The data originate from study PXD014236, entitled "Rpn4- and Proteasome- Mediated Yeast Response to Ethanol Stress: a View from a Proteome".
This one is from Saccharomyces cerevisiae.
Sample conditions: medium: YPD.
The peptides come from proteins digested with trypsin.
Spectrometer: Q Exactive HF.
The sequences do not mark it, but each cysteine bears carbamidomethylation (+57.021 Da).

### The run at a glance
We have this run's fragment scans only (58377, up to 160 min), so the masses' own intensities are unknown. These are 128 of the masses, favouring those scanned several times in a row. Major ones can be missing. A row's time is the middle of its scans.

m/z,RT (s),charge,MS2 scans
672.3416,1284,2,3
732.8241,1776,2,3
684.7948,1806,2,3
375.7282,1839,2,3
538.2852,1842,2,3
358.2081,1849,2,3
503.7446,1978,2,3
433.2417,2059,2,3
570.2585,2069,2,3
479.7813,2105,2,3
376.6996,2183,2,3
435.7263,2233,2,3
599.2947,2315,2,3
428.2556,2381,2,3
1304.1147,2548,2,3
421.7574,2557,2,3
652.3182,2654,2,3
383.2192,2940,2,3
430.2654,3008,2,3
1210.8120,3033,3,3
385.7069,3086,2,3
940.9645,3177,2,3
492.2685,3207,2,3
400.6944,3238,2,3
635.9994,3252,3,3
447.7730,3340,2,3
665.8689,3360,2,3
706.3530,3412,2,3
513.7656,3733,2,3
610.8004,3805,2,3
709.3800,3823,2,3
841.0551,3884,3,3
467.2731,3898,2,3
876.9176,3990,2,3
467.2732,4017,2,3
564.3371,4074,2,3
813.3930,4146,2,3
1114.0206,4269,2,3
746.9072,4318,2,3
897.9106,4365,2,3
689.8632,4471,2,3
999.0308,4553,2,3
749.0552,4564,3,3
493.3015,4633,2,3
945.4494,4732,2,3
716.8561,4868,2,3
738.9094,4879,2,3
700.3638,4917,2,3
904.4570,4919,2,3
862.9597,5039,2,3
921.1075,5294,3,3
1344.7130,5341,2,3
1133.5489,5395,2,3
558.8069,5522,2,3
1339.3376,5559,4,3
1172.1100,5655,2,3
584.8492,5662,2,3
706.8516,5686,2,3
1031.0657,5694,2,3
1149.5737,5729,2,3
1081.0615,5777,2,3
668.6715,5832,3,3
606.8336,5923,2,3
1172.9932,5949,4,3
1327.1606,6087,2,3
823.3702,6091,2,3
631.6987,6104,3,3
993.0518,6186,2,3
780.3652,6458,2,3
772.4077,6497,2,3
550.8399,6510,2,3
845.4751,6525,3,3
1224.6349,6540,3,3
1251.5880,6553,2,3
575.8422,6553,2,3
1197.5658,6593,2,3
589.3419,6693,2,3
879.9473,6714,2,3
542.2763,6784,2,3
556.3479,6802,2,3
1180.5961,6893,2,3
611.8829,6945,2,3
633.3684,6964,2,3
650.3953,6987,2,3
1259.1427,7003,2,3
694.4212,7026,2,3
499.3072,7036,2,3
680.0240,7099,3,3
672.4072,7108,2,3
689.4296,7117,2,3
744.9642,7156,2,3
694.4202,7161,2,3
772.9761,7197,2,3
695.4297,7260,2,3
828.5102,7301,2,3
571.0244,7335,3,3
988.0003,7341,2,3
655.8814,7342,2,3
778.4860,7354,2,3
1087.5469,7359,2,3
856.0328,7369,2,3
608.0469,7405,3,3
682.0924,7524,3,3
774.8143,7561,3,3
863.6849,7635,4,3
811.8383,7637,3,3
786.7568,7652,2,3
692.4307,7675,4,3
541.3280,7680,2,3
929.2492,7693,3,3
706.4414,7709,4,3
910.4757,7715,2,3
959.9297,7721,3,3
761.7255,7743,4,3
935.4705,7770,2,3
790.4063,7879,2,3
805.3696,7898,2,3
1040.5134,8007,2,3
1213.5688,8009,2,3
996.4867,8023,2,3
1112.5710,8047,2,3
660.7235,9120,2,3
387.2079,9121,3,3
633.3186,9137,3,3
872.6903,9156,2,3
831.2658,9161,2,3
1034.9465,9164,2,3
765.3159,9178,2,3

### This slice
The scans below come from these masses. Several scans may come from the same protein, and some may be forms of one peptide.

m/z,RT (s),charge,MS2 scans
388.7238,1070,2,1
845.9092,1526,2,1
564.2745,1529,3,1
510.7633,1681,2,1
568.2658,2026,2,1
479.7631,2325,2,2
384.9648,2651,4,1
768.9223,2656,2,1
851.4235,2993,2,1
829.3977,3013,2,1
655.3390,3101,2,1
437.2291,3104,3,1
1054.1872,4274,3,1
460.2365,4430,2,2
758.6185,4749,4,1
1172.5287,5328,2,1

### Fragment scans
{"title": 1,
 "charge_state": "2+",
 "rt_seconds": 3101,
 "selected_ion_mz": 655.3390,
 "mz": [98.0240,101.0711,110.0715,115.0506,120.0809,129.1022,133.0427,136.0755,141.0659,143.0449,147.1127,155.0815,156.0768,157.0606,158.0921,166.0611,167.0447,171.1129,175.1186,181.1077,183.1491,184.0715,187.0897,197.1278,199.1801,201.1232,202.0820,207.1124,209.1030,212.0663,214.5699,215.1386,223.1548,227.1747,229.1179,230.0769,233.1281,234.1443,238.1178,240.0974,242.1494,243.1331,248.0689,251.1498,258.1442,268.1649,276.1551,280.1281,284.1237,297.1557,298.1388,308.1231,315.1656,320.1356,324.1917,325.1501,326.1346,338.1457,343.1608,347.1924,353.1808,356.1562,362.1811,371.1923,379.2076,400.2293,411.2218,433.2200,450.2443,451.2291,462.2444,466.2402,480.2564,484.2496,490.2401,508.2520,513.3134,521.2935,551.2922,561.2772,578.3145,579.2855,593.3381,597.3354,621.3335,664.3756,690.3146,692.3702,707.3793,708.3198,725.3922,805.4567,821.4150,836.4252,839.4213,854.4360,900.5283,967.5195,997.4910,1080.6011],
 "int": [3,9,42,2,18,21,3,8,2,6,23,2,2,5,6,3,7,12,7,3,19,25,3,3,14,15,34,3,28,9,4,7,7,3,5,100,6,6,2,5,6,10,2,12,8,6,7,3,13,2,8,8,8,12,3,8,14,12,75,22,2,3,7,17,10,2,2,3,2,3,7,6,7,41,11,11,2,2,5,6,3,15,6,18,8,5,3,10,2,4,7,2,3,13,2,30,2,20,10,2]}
First choice: NDLLEQLHAEK
Match confidence: confident
Runners-up: none
What each peak is: 101.07 Imm-Q | 110.07 Imm-H | 129.10 y1-H2O | 147.11 y1 | 181.11 int. HA-CO | 199.18 int. LL-CO | 201.12 int. DL-CO | 202.08 a2 | 209.10 int. HA | 212.07 b2-H2O | 215.14 int. LE-CO | 223.15 int. LH-CO | 227.17 int. LL | 229.12 int. DL | 230.08 b2 | 242.15 int. QL | 243.13 int. LE | 251.15 int. LH | 258.14 y2-H2O | 276.16 y2 | 315.17 a3 | 320.14 int. HAE-H2O | 325.15 b3-H2O | 326.13 b3-NH3 | 338.15 int. HAE | 343.16 b3 | 347.19 y3 | 353.18 int. LEQ-H2O | 371.19 int. LEQ | 379.21 int. QLH | 450.24 int. QLHA | 451.23 int. LHAE | 466.24 y4-H2O | 484.25 y4 | 508.25 int. EQLH | 597.34 y5 | 707.38 y6-H2O | 725.39 y6 | 836.43 y7-H2O | 854.44 y7 | 967.52 y8 | 1080.60 y9

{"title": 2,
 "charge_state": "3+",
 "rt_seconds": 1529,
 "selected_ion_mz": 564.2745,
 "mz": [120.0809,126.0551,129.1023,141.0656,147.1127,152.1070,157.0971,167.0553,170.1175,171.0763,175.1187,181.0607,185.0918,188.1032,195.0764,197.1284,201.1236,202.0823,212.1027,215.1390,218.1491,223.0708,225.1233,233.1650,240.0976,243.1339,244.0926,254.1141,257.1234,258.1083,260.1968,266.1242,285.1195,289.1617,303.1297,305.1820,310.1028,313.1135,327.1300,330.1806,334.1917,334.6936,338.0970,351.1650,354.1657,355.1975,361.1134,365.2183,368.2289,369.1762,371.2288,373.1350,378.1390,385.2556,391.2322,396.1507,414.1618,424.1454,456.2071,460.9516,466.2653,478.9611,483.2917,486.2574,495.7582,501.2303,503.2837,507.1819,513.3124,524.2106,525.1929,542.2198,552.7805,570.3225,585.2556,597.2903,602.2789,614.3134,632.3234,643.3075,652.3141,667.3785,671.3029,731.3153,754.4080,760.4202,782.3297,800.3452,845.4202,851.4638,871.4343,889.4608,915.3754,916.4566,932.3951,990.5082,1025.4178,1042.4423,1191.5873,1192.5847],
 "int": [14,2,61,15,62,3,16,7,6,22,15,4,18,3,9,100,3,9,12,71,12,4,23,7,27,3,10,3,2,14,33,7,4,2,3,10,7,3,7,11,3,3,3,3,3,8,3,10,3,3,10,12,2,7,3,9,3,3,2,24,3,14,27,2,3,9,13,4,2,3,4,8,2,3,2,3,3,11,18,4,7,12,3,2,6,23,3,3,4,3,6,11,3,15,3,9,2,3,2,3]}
First choice: ELEQSNTEKENEIK
Match confidence: confident
Runners-up: none
What each peak is: 129.10 y1-H2O | 147.11 y1 | 215.14 a2 | 225.12 b2-H2O | 243.13 b2 | 260.20 y2 | 285.12 int. SNT-H2O | 303.13 int. SNT | 354.17 b3-H2O | 371.23 y3-H2O | 373.14 int. ENE | 486.26 y4-NH3 | 495.76 y8++ | 501.23 int. EKEN | 503.28 y4 | 552.78 y9++ | 614.31 y5-H2O | 632.32 y5 | 760.42 y6 | 889.46 y7 | 990.51 y8 | 1191.59 y10 | 1192.58 y10 isotope
Probably co-isolated: TSSPSPSPPAAK (2+, m/z 563.79): 218.15 y2 | 483.29 y5 | 570.32 y6 | 667.38 y7 | 754.41 y8 | 851.46 y9

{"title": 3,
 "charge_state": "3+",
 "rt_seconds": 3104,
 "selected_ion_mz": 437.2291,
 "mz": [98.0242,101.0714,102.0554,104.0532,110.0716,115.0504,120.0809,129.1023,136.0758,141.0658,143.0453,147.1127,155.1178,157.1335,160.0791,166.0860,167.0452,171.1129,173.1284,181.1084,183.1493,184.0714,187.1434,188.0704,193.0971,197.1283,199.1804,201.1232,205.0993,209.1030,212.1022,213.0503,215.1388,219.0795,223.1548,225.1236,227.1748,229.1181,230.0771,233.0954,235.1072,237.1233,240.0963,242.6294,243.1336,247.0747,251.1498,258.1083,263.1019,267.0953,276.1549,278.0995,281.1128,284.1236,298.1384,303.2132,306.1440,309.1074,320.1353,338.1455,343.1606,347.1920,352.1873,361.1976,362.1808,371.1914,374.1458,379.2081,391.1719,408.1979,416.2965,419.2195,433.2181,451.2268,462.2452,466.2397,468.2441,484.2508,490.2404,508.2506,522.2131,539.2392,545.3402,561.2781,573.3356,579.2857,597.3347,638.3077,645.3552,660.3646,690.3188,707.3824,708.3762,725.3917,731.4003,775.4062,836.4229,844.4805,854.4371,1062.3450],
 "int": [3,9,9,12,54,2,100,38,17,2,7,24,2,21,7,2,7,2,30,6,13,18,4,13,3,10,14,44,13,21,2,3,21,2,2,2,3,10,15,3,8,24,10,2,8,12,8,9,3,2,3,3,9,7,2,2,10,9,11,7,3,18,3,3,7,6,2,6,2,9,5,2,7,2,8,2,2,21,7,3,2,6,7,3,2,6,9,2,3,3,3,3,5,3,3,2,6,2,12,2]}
Same neutral mass as scan 1, in a different charge state and at about the same time. Recurring here: scan 1's b3, y1, y2, y3, y4, y5, y6 and y7.
First choice: NDLLEQLHAEK
Match confidence: confident
Runners-up: none
What each peak is: 101.07 Imm-Q | 102.06 Imm-E | 110.07 Imm-H | 129.10 y1-H2O | 147.11 y1 | 213.05 b2-NH3 | 230.08 b2 | 242.63 y4++ | 276.15 y2 | 343.16 b3 | 347.19 y3 | 466.24 y4-H2O | 484.25 y4 | 597.33 y5 | 707.38 y6-H2O | 725.39 y6 | 836.42 y7-H2O | 854.44 y7

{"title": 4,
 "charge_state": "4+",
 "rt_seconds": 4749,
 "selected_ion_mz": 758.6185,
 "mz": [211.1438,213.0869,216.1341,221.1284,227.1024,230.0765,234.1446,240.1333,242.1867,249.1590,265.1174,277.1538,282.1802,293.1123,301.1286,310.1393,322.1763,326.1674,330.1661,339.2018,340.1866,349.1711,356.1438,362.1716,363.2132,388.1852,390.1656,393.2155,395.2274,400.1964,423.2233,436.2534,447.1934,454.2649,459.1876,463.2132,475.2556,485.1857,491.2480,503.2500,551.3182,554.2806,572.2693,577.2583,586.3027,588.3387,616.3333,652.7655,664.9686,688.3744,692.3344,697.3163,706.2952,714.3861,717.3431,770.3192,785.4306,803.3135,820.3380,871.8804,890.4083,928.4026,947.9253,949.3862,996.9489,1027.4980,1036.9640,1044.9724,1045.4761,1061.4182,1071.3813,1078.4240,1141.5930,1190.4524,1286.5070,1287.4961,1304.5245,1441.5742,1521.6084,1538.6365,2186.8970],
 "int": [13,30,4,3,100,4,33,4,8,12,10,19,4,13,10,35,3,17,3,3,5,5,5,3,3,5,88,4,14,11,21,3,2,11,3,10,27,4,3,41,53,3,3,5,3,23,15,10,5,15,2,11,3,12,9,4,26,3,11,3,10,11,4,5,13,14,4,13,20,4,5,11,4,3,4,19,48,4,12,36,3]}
First choice: VDLPEYLLPPDLKPHPEEENENNDSK
Match confidence: confident
Runners-up: none
What each peak is: 216.13 y2-H2O | 234.14 y2 | 310.14 int. PPD | 322.18 int. LPE-H2O | 326.17 int. DLP | 340.19 int. LPE | 349.17 y3 | 356.14 int. PEE | 363.21 int. KPH | 390.17 int. PEY | 423.22 int. LPPD | 454.26 int. PDLK | 463.21 y4 | 485.19 int. PEEE | 503.25 int. LPEY | 551.32 int. PPDLK | 554.28 b5 | 577.26 y5 | 616.33 int. PEYLL | 652.77 y11++ | 688.37 int. PDLKPH | 706.30 y6 | 717.34 b6 | 803.31 y7-NH3 | 820.34 y7 | 890.41 y15++ | 947.93 y16++ | 949.39 y8 | 1044.97 y18++ | 1045.48 y18++ isotope | 1078.42 y9 | 1190.45 y10-NH3 | 1286.51 y11-H2O | 1287.50 y11-NH3 | 1304.52 y11 | 1441.57 y12 | 1521.61 y13-NH3 | 1538.64 y13

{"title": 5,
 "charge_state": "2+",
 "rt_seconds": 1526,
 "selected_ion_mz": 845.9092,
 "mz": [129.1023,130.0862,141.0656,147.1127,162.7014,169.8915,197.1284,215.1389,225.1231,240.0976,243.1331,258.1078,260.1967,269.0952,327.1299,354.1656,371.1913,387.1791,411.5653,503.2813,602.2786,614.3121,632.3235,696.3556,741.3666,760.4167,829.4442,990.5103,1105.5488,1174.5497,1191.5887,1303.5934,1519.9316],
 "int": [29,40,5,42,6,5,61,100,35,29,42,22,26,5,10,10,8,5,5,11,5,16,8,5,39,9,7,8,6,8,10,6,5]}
The same neutral mass as scan 2, at another charge and at about the same time. Recurring here: scan 2's b2, y1, y2, y4, y5, y6, y8 and y10.
First choice: ELEQSNTEKENEIK
Match confidence: confident
Runners-up: none
What each peak is: 129.10 y1-H2O | 130.09 y1-NH3 | 147.11 y1 | 215.14 a2 | 225.12 b2-H2O | 240.10 int. EQ-H2O | 243.13 b2 | 258.11 int. EQ | 260.20 y2 | 354.17 b3-H2O | 371.19 int. LEQ | 503.28 y4 | 614.31 y5-H2O | 632.32 y5 | 760.42 y6 | 990.51 y8 | 1174.55 y10-NH3 | 1191.59 y10

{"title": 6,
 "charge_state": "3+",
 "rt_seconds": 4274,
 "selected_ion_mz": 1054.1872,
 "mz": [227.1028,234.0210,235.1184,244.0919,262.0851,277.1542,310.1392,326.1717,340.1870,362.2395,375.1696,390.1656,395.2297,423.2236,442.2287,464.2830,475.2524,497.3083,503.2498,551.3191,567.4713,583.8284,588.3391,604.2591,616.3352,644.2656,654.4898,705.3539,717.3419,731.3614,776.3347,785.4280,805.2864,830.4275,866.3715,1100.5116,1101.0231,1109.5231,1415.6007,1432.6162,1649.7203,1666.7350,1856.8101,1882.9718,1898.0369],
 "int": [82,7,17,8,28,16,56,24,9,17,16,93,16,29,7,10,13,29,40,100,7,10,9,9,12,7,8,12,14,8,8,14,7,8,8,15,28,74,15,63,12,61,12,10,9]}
First choice: VDLPEYLLPPDLKPHPEEENENNDSKK selected as M+1
Match confidence: possible
Runners-up: none
What each peak is: 310.14 int. PPD | 326.17 int. DLP | 340.19 int. LPE | 362.24 y3 | 390.17 int. PEY | 423.22 int. LPPD | 503.25 int. LPEY | 551.32 int. PPDLK | 616.34 int. PEYLL | 705.35 y6 | 717.34 b6 | 776.33 y13-H2O++ | 830.43 b7 | 1100.51 y19-NH3++ | 1101.02 y19-NH3++ isotope | 1415.60 y12-NH3 | 1432.62 y12 | 1649.72 y14-NH3 | 1666.74 y14

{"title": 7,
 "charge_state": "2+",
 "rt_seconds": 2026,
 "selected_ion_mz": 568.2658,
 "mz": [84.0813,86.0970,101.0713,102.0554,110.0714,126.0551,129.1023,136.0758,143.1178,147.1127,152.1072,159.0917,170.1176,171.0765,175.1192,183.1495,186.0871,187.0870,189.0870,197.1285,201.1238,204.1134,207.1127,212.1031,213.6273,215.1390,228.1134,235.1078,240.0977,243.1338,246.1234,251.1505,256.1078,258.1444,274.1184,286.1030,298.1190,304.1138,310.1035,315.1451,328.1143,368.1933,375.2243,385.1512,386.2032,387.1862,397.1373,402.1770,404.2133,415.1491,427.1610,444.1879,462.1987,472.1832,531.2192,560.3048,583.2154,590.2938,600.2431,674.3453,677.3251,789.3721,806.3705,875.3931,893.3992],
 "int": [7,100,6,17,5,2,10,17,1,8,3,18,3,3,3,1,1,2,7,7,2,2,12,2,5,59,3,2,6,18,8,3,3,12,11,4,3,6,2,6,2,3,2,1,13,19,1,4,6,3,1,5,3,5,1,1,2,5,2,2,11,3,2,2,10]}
First choice: LESESWQEK
Match confidence: confident
Runners-up: none
What each peak is: 84.08 Imm-K-NH3 | 86.10 Imm-L/I | 101.07 Imm-Q | 102.06 Imm-E | 129.10 y1-H2O | 147.11 y1 | 159.09 Imm-W | 215.14 a2 | 243.13 b2 | 246.12 int. SW-CO | 256.11 int. SW-H2O | 258.14 y2-H2O | 274.12 int. SW | 286.10 int. SES-H2O | 304.11 int. SES | 315.15 int. WQ | 386.20 y3-H2O | 387.19 y3-NH3 | 402.18 int. SWQ | 404.21 y3 | 444.19 int. WQE | 531.22 int. ESWQ | 590.29 y4 | 677.33 y5 | 806.37 y6 | 875.39 y7-H2O | 893.40 y7

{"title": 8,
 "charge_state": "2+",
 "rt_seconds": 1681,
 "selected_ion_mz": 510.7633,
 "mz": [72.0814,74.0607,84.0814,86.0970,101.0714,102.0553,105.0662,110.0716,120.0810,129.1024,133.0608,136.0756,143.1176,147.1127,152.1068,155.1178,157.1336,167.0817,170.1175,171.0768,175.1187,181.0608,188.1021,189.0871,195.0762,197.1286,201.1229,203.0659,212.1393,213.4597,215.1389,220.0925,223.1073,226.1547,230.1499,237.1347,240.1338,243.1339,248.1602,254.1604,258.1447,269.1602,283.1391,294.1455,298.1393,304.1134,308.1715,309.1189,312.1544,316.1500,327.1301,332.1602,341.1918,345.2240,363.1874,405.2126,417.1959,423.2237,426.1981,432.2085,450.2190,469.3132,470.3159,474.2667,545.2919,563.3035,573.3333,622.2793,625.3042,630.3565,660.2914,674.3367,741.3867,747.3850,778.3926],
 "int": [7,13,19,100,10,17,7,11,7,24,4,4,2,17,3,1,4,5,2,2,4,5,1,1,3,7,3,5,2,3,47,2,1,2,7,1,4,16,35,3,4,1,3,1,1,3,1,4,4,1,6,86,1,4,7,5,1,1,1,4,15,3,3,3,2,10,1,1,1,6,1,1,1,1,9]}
First choice: LESQLSDTK
Match confidence: confident
Runners-up: none
What each peak is: 74.06 Imm-T | 84.08 Imm-K-NH3 | 86.10 Imm-L/I | 101.07 Imm-Q | 102.06 Imm-E | 129.10 y1-H2O | 147.11 y1 | 201.12 int. LS | 203.07 int. SD | 215.14 a2 | 230.15 y2-H2O | 243.13 b2 | 248.16 y2 | 298.14 int. LSD-H2O | 304.11 int. SDT | 312.15 b3-H2O | 316.15 int. LSD | 363.19 y3 | 417.20 int. LSDT | 432.21 y4-H2O | 450.22 y4 | 545.29 y5-H2O | 563.30 y5 | 674.34 y6-NH3 | 778.39 y7

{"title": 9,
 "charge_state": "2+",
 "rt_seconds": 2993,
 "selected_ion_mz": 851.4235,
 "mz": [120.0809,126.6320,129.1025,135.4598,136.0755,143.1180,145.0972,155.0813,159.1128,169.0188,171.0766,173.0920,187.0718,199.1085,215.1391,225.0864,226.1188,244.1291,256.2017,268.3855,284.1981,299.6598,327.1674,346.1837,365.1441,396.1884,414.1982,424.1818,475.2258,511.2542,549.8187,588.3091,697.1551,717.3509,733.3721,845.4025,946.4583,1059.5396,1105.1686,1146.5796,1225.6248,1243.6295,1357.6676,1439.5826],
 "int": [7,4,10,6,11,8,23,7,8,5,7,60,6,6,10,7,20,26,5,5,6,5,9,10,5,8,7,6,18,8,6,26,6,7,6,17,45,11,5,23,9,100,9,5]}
First choice: TAATNPSLTQEIENGR
Match confidence: confident
Runners-up: none
What each peak is: 145.10 a2 | 155.08 b2-H2O | 173.09 b2 | 215.14 int. LT | 226.12 b3-H2O | 244.13 b3 | 327.17 b4-H2O | 346.18 y3 | 414.20 int. IENG | 475.23 y4 | 588.31 y5 | 717.35 y6 | 845.40 y7 | 946.46 y8 | 1059.54 y9 | 1146.58 y10 | 1225.62 y11-H2O | 1243.63 y11 | 1357.67 y12

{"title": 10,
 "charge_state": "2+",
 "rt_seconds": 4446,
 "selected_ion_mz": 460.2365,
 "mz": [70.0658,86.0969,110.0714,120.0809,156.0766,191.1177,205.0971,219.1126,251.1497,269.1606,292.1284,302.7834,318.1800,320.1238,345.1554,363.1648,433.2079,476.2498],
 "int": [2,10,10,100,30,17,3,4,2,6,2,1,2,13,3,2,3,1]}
First choice: FADGFLIH
Match confidence: unlikely
Runners-up: none
What each peak is: 86.10 Imm-L/I | 110.07 Imm-H | 120.08 Imm-F | 156.08 y1 | 191.12 a2 | 205.10 int. GF | 219.11 b2 | 251.15 y2-H2O | 269.16 y2 | 318.18 int. GFL | 320.12 int. DGF | 433.21 int. DGFL

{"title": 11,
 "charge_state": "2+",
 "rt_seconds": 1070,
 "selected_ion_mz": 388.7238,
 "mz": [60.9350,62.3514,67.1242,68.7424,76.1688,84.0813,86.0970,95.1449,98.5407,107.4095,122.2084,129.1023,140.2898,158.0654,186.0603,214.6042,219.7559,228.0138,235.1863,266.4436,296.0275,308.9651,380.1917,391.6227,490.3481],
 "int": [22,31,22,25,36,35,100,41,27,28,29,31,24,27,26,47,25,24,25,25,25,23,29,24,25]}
First choice: none found

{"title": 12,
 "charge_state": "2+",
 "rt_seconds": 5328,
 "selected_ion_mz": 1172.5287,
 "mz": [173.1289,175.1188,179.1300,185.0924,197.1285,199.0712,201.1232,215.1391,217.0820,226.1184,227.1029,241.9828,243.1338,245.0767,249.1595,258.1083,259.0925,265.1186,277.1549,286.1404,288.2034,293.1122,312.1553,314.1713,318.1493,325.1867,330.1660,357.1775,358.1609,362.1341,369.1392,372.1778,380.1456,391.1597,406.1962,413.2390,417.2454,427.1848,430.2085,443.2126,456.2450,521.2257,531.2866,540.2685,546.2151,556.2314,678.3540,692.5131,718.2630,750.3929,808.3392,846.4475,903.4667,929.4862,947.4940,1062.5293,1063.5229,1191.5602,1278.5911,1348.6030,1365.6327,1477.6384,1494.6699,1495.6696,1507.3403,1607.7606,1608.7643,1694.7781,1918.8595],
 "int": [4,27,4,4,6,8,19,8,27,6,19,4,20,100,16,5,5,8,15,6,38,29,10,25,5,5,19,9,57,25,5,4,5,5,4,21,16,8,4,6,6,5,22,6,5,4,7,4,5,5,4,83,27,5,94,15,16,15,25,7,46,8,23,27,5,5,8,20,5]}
First choice: DEIYESLESSEDTPAFNEIR
Match confidence: confident
Runners-up: none
What each peak is: 173.13 int. SL-CO | 175.12 y1 | 201.12 int. SL | 215.14 int. EI-CO | 217.08 a2 | 243.13 int. EI | 245.08 b2 | 249.16 int. IY-CO | 265.12 int. YE-CO | 277.15 int. IY | 288.20 y2 | 293.11 int. YE | 330.17 a3 | 357.18 int. NEI | 358.16 b3 | 362.13 int. YES-H2O | 380.15 int. YES | 391.16 int. FNE | 406.20 int. EIY | 417.25 y3 | 430.21 int. PAFN | 521.23 b4 | 531.29 y4 | 678.35 y5 | 846.45 y7 | 929.49 y8-H2O | 947.49 y8 | 1062.53 y9 | 1191.56 y10 | 1278.59 y11 | 1348.60 y12-NH3 | 1365.63 y12 | 1477.64 y13-NH3 | 1494.67 y13 | 1495.67 y13 isotope | 1607.76 y14 | 1608.76 y14 isotope | 1694.78 y15

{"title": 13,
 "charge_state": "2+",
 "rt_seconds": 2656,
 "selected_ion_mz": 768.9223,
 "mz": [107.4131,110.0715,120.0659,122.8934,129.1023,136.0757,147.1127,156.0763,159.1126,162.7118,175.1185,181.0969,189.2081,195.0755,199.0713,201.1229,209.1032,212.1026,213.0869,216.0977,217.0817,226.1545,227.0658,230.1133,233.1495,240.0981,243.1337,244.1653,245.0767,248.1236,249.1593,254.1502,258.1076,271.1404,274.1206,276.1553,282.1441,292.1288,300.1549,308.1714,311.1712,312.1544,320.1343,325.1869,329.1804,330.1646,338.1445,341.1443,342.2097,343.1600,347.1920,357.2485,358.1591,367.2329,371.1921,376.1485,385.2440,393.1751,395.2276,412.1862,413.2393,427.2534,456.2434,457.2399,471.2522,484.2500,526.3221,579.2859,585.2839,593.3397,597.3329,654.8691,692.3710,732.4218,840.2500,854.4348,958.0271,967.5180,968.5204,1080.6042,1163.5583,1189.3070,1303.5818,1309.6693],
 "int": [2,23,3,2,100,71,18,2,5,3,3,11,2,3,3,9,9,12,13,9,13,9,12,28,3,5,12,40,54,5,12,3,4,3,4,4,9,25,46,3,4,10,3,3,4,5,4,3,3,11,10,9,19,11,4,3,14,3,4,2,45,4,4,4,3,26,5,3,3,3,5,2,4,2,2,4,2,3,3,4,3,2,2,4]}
Against scan 3, the neutral mass is about 227.16 Da heavier. The peaks in common include scan 3's y1, y2, y3, y4, y5 and y7. Shifted by that mass: that scan's b2 to 457.24 (b4 here).
First choice: VKNDLLEQLHAEK
Match confidence: probable
Runners-up: none
What each peak is: 110.07 Imm-H | 129.10 y1-H2O | 147.11 y1 | 276.16 y2 | 325.19 b3-NH3 | 329.18 y3-H2O | 330.16 y3-NH3 | 342.21 b3 | 347.19 y3 | 457.24 b4 | 484.25 y4 | 597.33 y5 | 854.43 y7 | 967.52 y8 | 968.52 y8 isotope | 1080.60 y9 | 1309.67 y11

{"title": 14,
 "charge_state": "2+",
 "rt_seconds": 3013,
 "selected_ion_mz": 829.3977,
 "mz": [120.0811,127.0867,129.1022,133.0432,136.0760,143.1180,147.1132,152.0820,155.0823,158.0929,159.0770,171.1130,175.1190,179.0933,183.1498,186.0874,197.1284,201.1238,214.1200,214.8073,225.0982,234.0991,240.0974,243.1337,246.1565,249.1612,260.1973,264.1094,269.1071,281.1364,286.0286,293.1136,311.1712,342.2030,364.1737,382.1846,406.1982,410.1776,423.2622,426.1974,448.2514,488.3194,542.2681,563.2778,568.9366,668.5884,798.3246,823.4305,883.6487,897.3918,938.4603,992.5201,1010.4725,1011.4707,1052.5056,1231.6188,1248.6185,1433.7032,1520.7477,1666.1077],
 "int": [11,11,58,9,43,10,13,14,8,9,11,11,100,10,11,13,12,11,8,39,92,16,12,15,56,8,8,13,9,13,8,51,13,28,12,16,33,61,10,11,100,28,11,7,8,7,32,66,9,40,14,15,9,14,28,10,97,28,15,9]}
First choice: HSGQPVNDFIDTATR
Match confidence: confident
Runners-up: none
What each peak is: 120.08 Imm-F | 158.09 y1-NH3 | 175.12 y1 | 186.09 int. GQ | 197.13 int. PV | 214.12 int. VN | 225.10 b2 | 264.11 b3-H2O | 311.17 int. PVN | 382.18 a4 | 410.18 b4 | 426.20 int. PVND | 448.25 y4 | 563.28 y5 | 823.43 y7 | 938.46 y8 | 1052.51 y9 | 1248.62 y11 | 1433.70 y13

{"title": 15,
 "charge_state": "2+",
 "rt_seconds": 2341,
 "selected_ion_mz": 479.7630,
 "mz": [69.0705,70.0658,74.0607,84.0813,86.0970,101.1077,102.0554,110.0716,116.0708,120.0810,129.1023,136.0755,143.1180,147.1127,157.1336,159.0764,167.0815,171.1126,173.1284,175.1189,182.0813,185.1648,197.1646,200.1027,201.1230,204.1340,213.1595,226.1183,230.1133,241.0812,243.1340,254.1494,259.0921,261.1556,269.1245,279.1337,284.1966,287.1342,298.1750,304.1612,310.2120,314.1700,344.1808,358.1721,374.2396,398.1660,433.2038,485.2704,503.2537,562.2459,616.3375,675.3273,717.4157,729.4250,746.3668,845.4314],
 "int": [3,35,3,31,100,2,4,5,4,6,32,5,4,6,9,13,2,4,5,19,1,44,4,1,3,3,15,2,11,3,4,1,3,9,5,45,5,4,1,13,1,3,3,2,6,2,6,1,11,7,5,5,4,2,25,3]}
First choice: IVALEEER
Match confidence: confident
Runners-up: none
What each peak is: 86.10 Imm-L/I | 102.06 Imm-E | 143.12 int. VA-CO | 171.11 int. VA | 175.12 y1 | 185.16 a2 | 213.16 b2 | 241.08 int. EE-H2O | 243.13 int. LE | 259.09 int. EE | 284.20 b3 | 287.13 y2-NH3 | 304.16 y2 | 314.17 int. ALE | 433.20 y3 | 562.25 y4 | 675.33 y5 | 746.37 y6 | 845.43 y7

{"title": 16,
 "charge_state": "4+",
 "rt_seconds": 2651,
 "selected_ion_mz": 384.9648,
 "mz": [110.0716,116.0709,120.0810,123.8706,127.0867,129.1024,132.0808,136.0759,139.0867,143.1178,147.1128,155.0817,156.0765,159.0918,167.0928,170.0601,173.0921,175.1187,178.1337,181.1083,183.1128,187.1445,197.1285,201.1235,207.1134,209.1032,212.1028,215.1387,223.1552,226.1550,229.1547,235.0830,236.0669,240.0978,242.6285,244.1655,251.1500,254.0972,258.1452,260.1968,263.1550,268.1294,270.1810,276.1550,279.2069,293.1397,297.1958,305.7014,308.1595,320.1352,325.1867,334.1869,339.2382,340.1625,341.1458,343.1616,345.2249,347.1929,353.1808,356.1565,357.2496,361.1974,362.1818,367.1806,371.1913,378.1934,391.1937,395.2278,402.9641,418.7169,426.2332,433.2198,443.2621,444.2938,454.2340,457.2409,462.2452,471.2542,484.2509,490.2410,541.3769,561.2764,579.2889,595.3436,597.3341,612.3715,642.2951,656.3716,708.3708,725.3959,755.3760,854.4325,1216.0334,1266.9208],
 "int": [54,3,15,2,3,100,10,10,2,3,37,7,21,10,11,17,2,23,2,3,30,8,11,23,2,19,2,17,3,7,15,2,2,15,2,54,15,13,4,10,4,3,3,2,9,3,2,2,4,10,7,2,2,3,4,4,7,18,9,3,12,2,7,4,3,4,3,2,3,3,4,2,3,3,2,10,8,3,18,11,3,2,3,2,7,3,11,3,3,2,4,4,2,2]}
Same neutral mass as scan 13, in a different charge state and at about the same time. Recurring here: scan 13's b4, y1, y2, y3, y4, y5 and y7.
First choice: VKNDLLEQLHAEK
Match confidence: confident
Runners-up: none
What each peak is: 110.07 Imm-H | 129.10 y1-H2O | 147.11 y1 | 242.63 y4++ | 258.15 y2-H2O | 276.16 y2 | 325.19 b3-NH3 | 343.16 int. NDL | 347.19 y3 | 353.18 int. LEQ-H2O | 371.19 int. LEQ | 418.72 y7-H2O++ | 457.24 b4 | 462.25 b8-NH3++ | 471.25 int. KNDL | 484.25 y4 | 597.33 y5 | 708.37 y6-NH3 | 725.40 y6 | 854.43 y7

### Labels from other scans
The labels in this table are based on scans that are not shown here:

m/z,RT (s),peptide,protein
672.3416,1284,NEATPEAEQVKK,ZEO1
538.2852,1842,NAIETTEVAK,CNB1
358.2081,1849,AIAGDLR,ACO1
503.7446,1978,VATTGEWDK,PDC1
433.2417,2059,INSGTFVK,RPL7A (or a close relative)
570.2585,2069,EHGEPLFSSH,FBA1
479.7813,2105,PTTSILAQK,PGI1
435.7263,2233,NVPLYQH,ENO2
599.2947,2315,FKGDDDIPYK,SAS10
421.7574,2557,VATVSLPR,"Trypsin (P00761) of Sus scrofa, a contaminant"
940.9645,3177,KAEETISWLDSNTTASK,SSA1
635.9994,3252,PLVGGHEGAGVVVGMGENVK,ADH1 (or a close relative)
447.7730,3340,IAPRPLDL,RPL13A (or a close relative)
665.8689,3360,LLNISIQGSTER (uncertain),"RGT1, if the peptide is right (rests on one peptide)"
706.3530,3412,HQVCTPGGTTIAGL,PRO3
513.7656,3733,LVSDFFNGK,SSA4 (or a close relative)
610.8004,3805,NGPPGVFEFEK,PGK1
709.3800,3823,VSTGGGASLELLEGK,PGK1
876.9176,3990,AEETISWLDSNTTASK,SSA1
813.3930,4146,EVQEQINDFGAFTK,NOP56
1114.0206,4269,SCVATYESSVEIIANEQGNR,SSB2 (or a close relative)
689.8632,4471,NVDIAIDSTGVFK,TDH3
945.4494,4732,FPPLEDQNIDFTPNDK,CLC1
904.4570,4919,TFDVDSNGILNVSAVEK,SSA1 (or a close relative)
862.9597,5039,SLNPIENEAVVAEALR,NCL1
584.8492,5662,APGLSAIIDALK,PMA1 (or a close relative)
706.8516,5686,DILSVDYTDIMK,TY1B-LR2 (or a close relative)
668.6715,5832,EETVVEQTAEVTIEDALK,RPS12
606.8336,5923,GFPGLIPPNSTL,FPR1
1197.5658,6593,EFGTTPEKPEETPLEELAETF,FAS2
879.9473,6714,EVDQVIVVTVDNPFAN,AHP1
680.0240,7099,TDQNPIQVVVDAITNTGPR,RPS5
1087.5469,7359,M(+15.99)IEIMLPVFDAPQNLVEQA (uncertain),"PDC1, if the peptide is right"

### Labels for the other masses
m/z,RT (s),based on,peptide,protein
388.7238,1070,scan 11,unlabelled,-
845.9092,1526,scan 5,ELEQSNTEKENEIK,TPM2
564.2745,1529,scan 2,ELEQSNTEKENEIK,TPM2
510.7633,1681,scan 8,LESQLSDTK,TPM2
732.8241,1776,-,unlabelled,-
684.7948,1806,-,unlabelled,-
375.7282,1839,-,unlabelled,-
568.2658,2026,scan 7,LESESWQEK,TPM2
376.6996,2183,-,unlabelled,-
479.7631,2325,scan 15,IVALEEER,TPM2
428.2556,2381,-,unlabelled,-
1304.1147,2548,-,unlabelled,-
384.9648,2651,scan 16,VKNDLLEQLHAEK,RKI1
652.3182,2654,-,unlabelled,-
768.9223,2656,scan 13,VKNDLLEQLHAEK,RKI1
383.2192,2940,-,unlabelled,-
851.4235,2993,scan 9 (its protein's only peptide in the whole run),TAATNPSLTQEIENGR,PCL6 (rests on one peptide)
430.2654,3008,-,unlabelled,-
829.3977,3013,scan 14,HSGQPVNDFIDTATR,RPS3
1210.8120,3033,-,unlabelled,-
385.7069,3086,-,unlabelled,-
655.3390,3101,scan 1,NDLLEQLHAEK,RKI1
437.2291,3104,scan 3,NDLLEQLHAEK,RKI1
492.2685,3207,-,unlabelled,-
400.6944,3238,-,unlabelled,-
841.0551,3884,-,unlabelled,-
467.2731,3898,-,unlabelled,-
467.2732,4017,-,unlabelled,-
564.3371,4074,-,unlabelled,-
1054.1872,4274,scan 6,VDLPEYLLPPDLKPHPEEENENNDSKK selected as M+1 (uncertain),"SNF1, if the peptide is right"
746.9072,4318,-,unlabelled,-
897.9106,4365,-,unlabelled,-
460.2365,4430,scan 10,FADGFLIH (only a guess),"RPS3, if the peptide is right"
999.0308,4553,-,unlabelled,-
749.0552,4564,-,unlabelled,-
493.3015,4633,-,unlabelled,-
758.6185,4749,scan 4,VDLPEYLLPPDLKPHPEEENENNDSK,SNF1
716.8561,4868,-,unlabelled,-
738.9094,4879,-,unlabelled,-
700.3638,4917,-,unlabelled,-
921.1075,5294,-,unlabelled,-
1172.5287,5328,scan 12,DEIYESLESSEDTPAFNEIR,SNF1
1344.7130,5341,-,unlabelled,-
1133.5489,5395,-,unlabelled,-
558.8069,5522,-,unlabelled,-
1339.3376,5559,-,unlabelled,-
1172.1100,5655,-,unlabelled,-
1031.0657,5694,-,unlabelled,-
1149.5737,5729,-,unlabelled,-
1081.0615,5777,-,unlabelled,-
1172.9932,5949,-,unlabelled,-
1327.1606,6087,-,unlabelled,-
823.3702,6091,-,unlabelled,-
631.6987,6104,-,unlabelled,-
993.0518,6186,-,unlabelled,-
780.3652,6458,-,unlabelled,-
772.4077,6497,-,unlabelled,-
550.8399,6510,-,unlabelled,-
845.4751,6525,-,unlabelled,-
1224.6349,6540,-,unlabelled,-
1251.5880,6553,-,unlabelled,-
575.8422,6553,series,"likely a PEG-type polymer or detergent, in a series with steps of C2H4O",-
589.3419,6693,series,"likely a PEG-type polymer or detergent, in a series with steps of C2H4O",-
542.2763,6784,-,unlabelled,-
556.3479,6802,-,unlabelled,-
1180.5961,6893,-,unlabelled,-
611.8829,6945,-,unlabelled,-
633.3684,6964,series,"likely a PEG-type polymer or detergent, in a series with steps of C2H4O",-
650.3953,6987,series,"likely a PEG-type polymer or detergent, in a series with steps of C2H4O",-
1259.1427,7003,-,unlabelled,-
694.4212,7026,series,"likely a PEG-type polymer or detergent, in a series with steps of C2H4O",-
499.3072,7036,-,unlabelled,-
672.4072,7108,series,"likely a PEG-type polymer or detergent, in a series with steps of C2H4O",-
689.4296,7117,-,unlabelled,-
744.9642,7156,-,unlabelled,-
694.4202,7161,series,"likely a PEG-type polymer or detergent, in a series with steps of C2H4O",-
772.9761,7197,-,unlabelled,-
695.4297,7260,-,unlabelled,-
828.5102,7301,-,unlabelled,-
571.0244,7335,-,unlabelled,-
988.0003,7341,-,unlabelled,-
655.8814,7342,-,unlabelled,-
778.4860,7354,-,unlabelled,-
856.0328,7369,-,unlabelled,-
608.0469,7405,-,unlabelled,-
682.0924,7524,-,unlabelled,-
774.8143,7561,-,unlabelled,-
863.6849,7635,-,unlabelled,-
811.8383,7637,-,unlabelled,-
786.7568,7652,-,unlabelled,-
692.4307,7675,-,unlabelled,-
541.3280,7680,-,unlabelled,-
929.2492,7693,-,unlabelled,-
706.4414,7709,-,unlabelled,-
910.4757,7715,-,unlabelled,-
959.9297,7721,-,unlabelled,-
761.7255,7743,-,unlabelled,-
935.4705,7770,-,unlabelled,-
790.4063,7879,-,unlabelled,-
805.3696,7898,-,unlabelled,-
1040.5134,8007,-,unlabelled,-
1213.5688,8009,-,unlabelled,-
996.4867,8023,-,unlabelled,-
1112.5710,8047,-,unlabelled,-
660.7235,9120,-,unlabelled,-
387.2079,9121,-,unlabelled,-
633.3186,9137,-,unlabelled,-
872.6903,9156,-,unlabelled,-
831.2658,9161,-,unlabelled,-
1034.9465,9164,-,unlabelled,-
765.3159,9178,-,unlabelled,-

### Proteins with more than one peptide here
- Scans 1, 3, 13 and 16: 2 peptides of Ribose-5-phosphate isomerase (RKI1, Q12189). These scans cover residues 173-185 of its 258 residues.
- Scans 2, 5, 7, 8 and 15: 4 peptides of Tropomyosin-2 (TPM2, P40414). These scans cover residues 13-21, 31-44, 60-68 and 123-130 of its 161 residues.
- Scans 4 and 12: 2 peptides of Carbon catabolite-derepressing protein kinase (SNF1, P06782). These scans cover residues 308-333 and 361-380 of its 633 residues. Scan 6 may belong here too.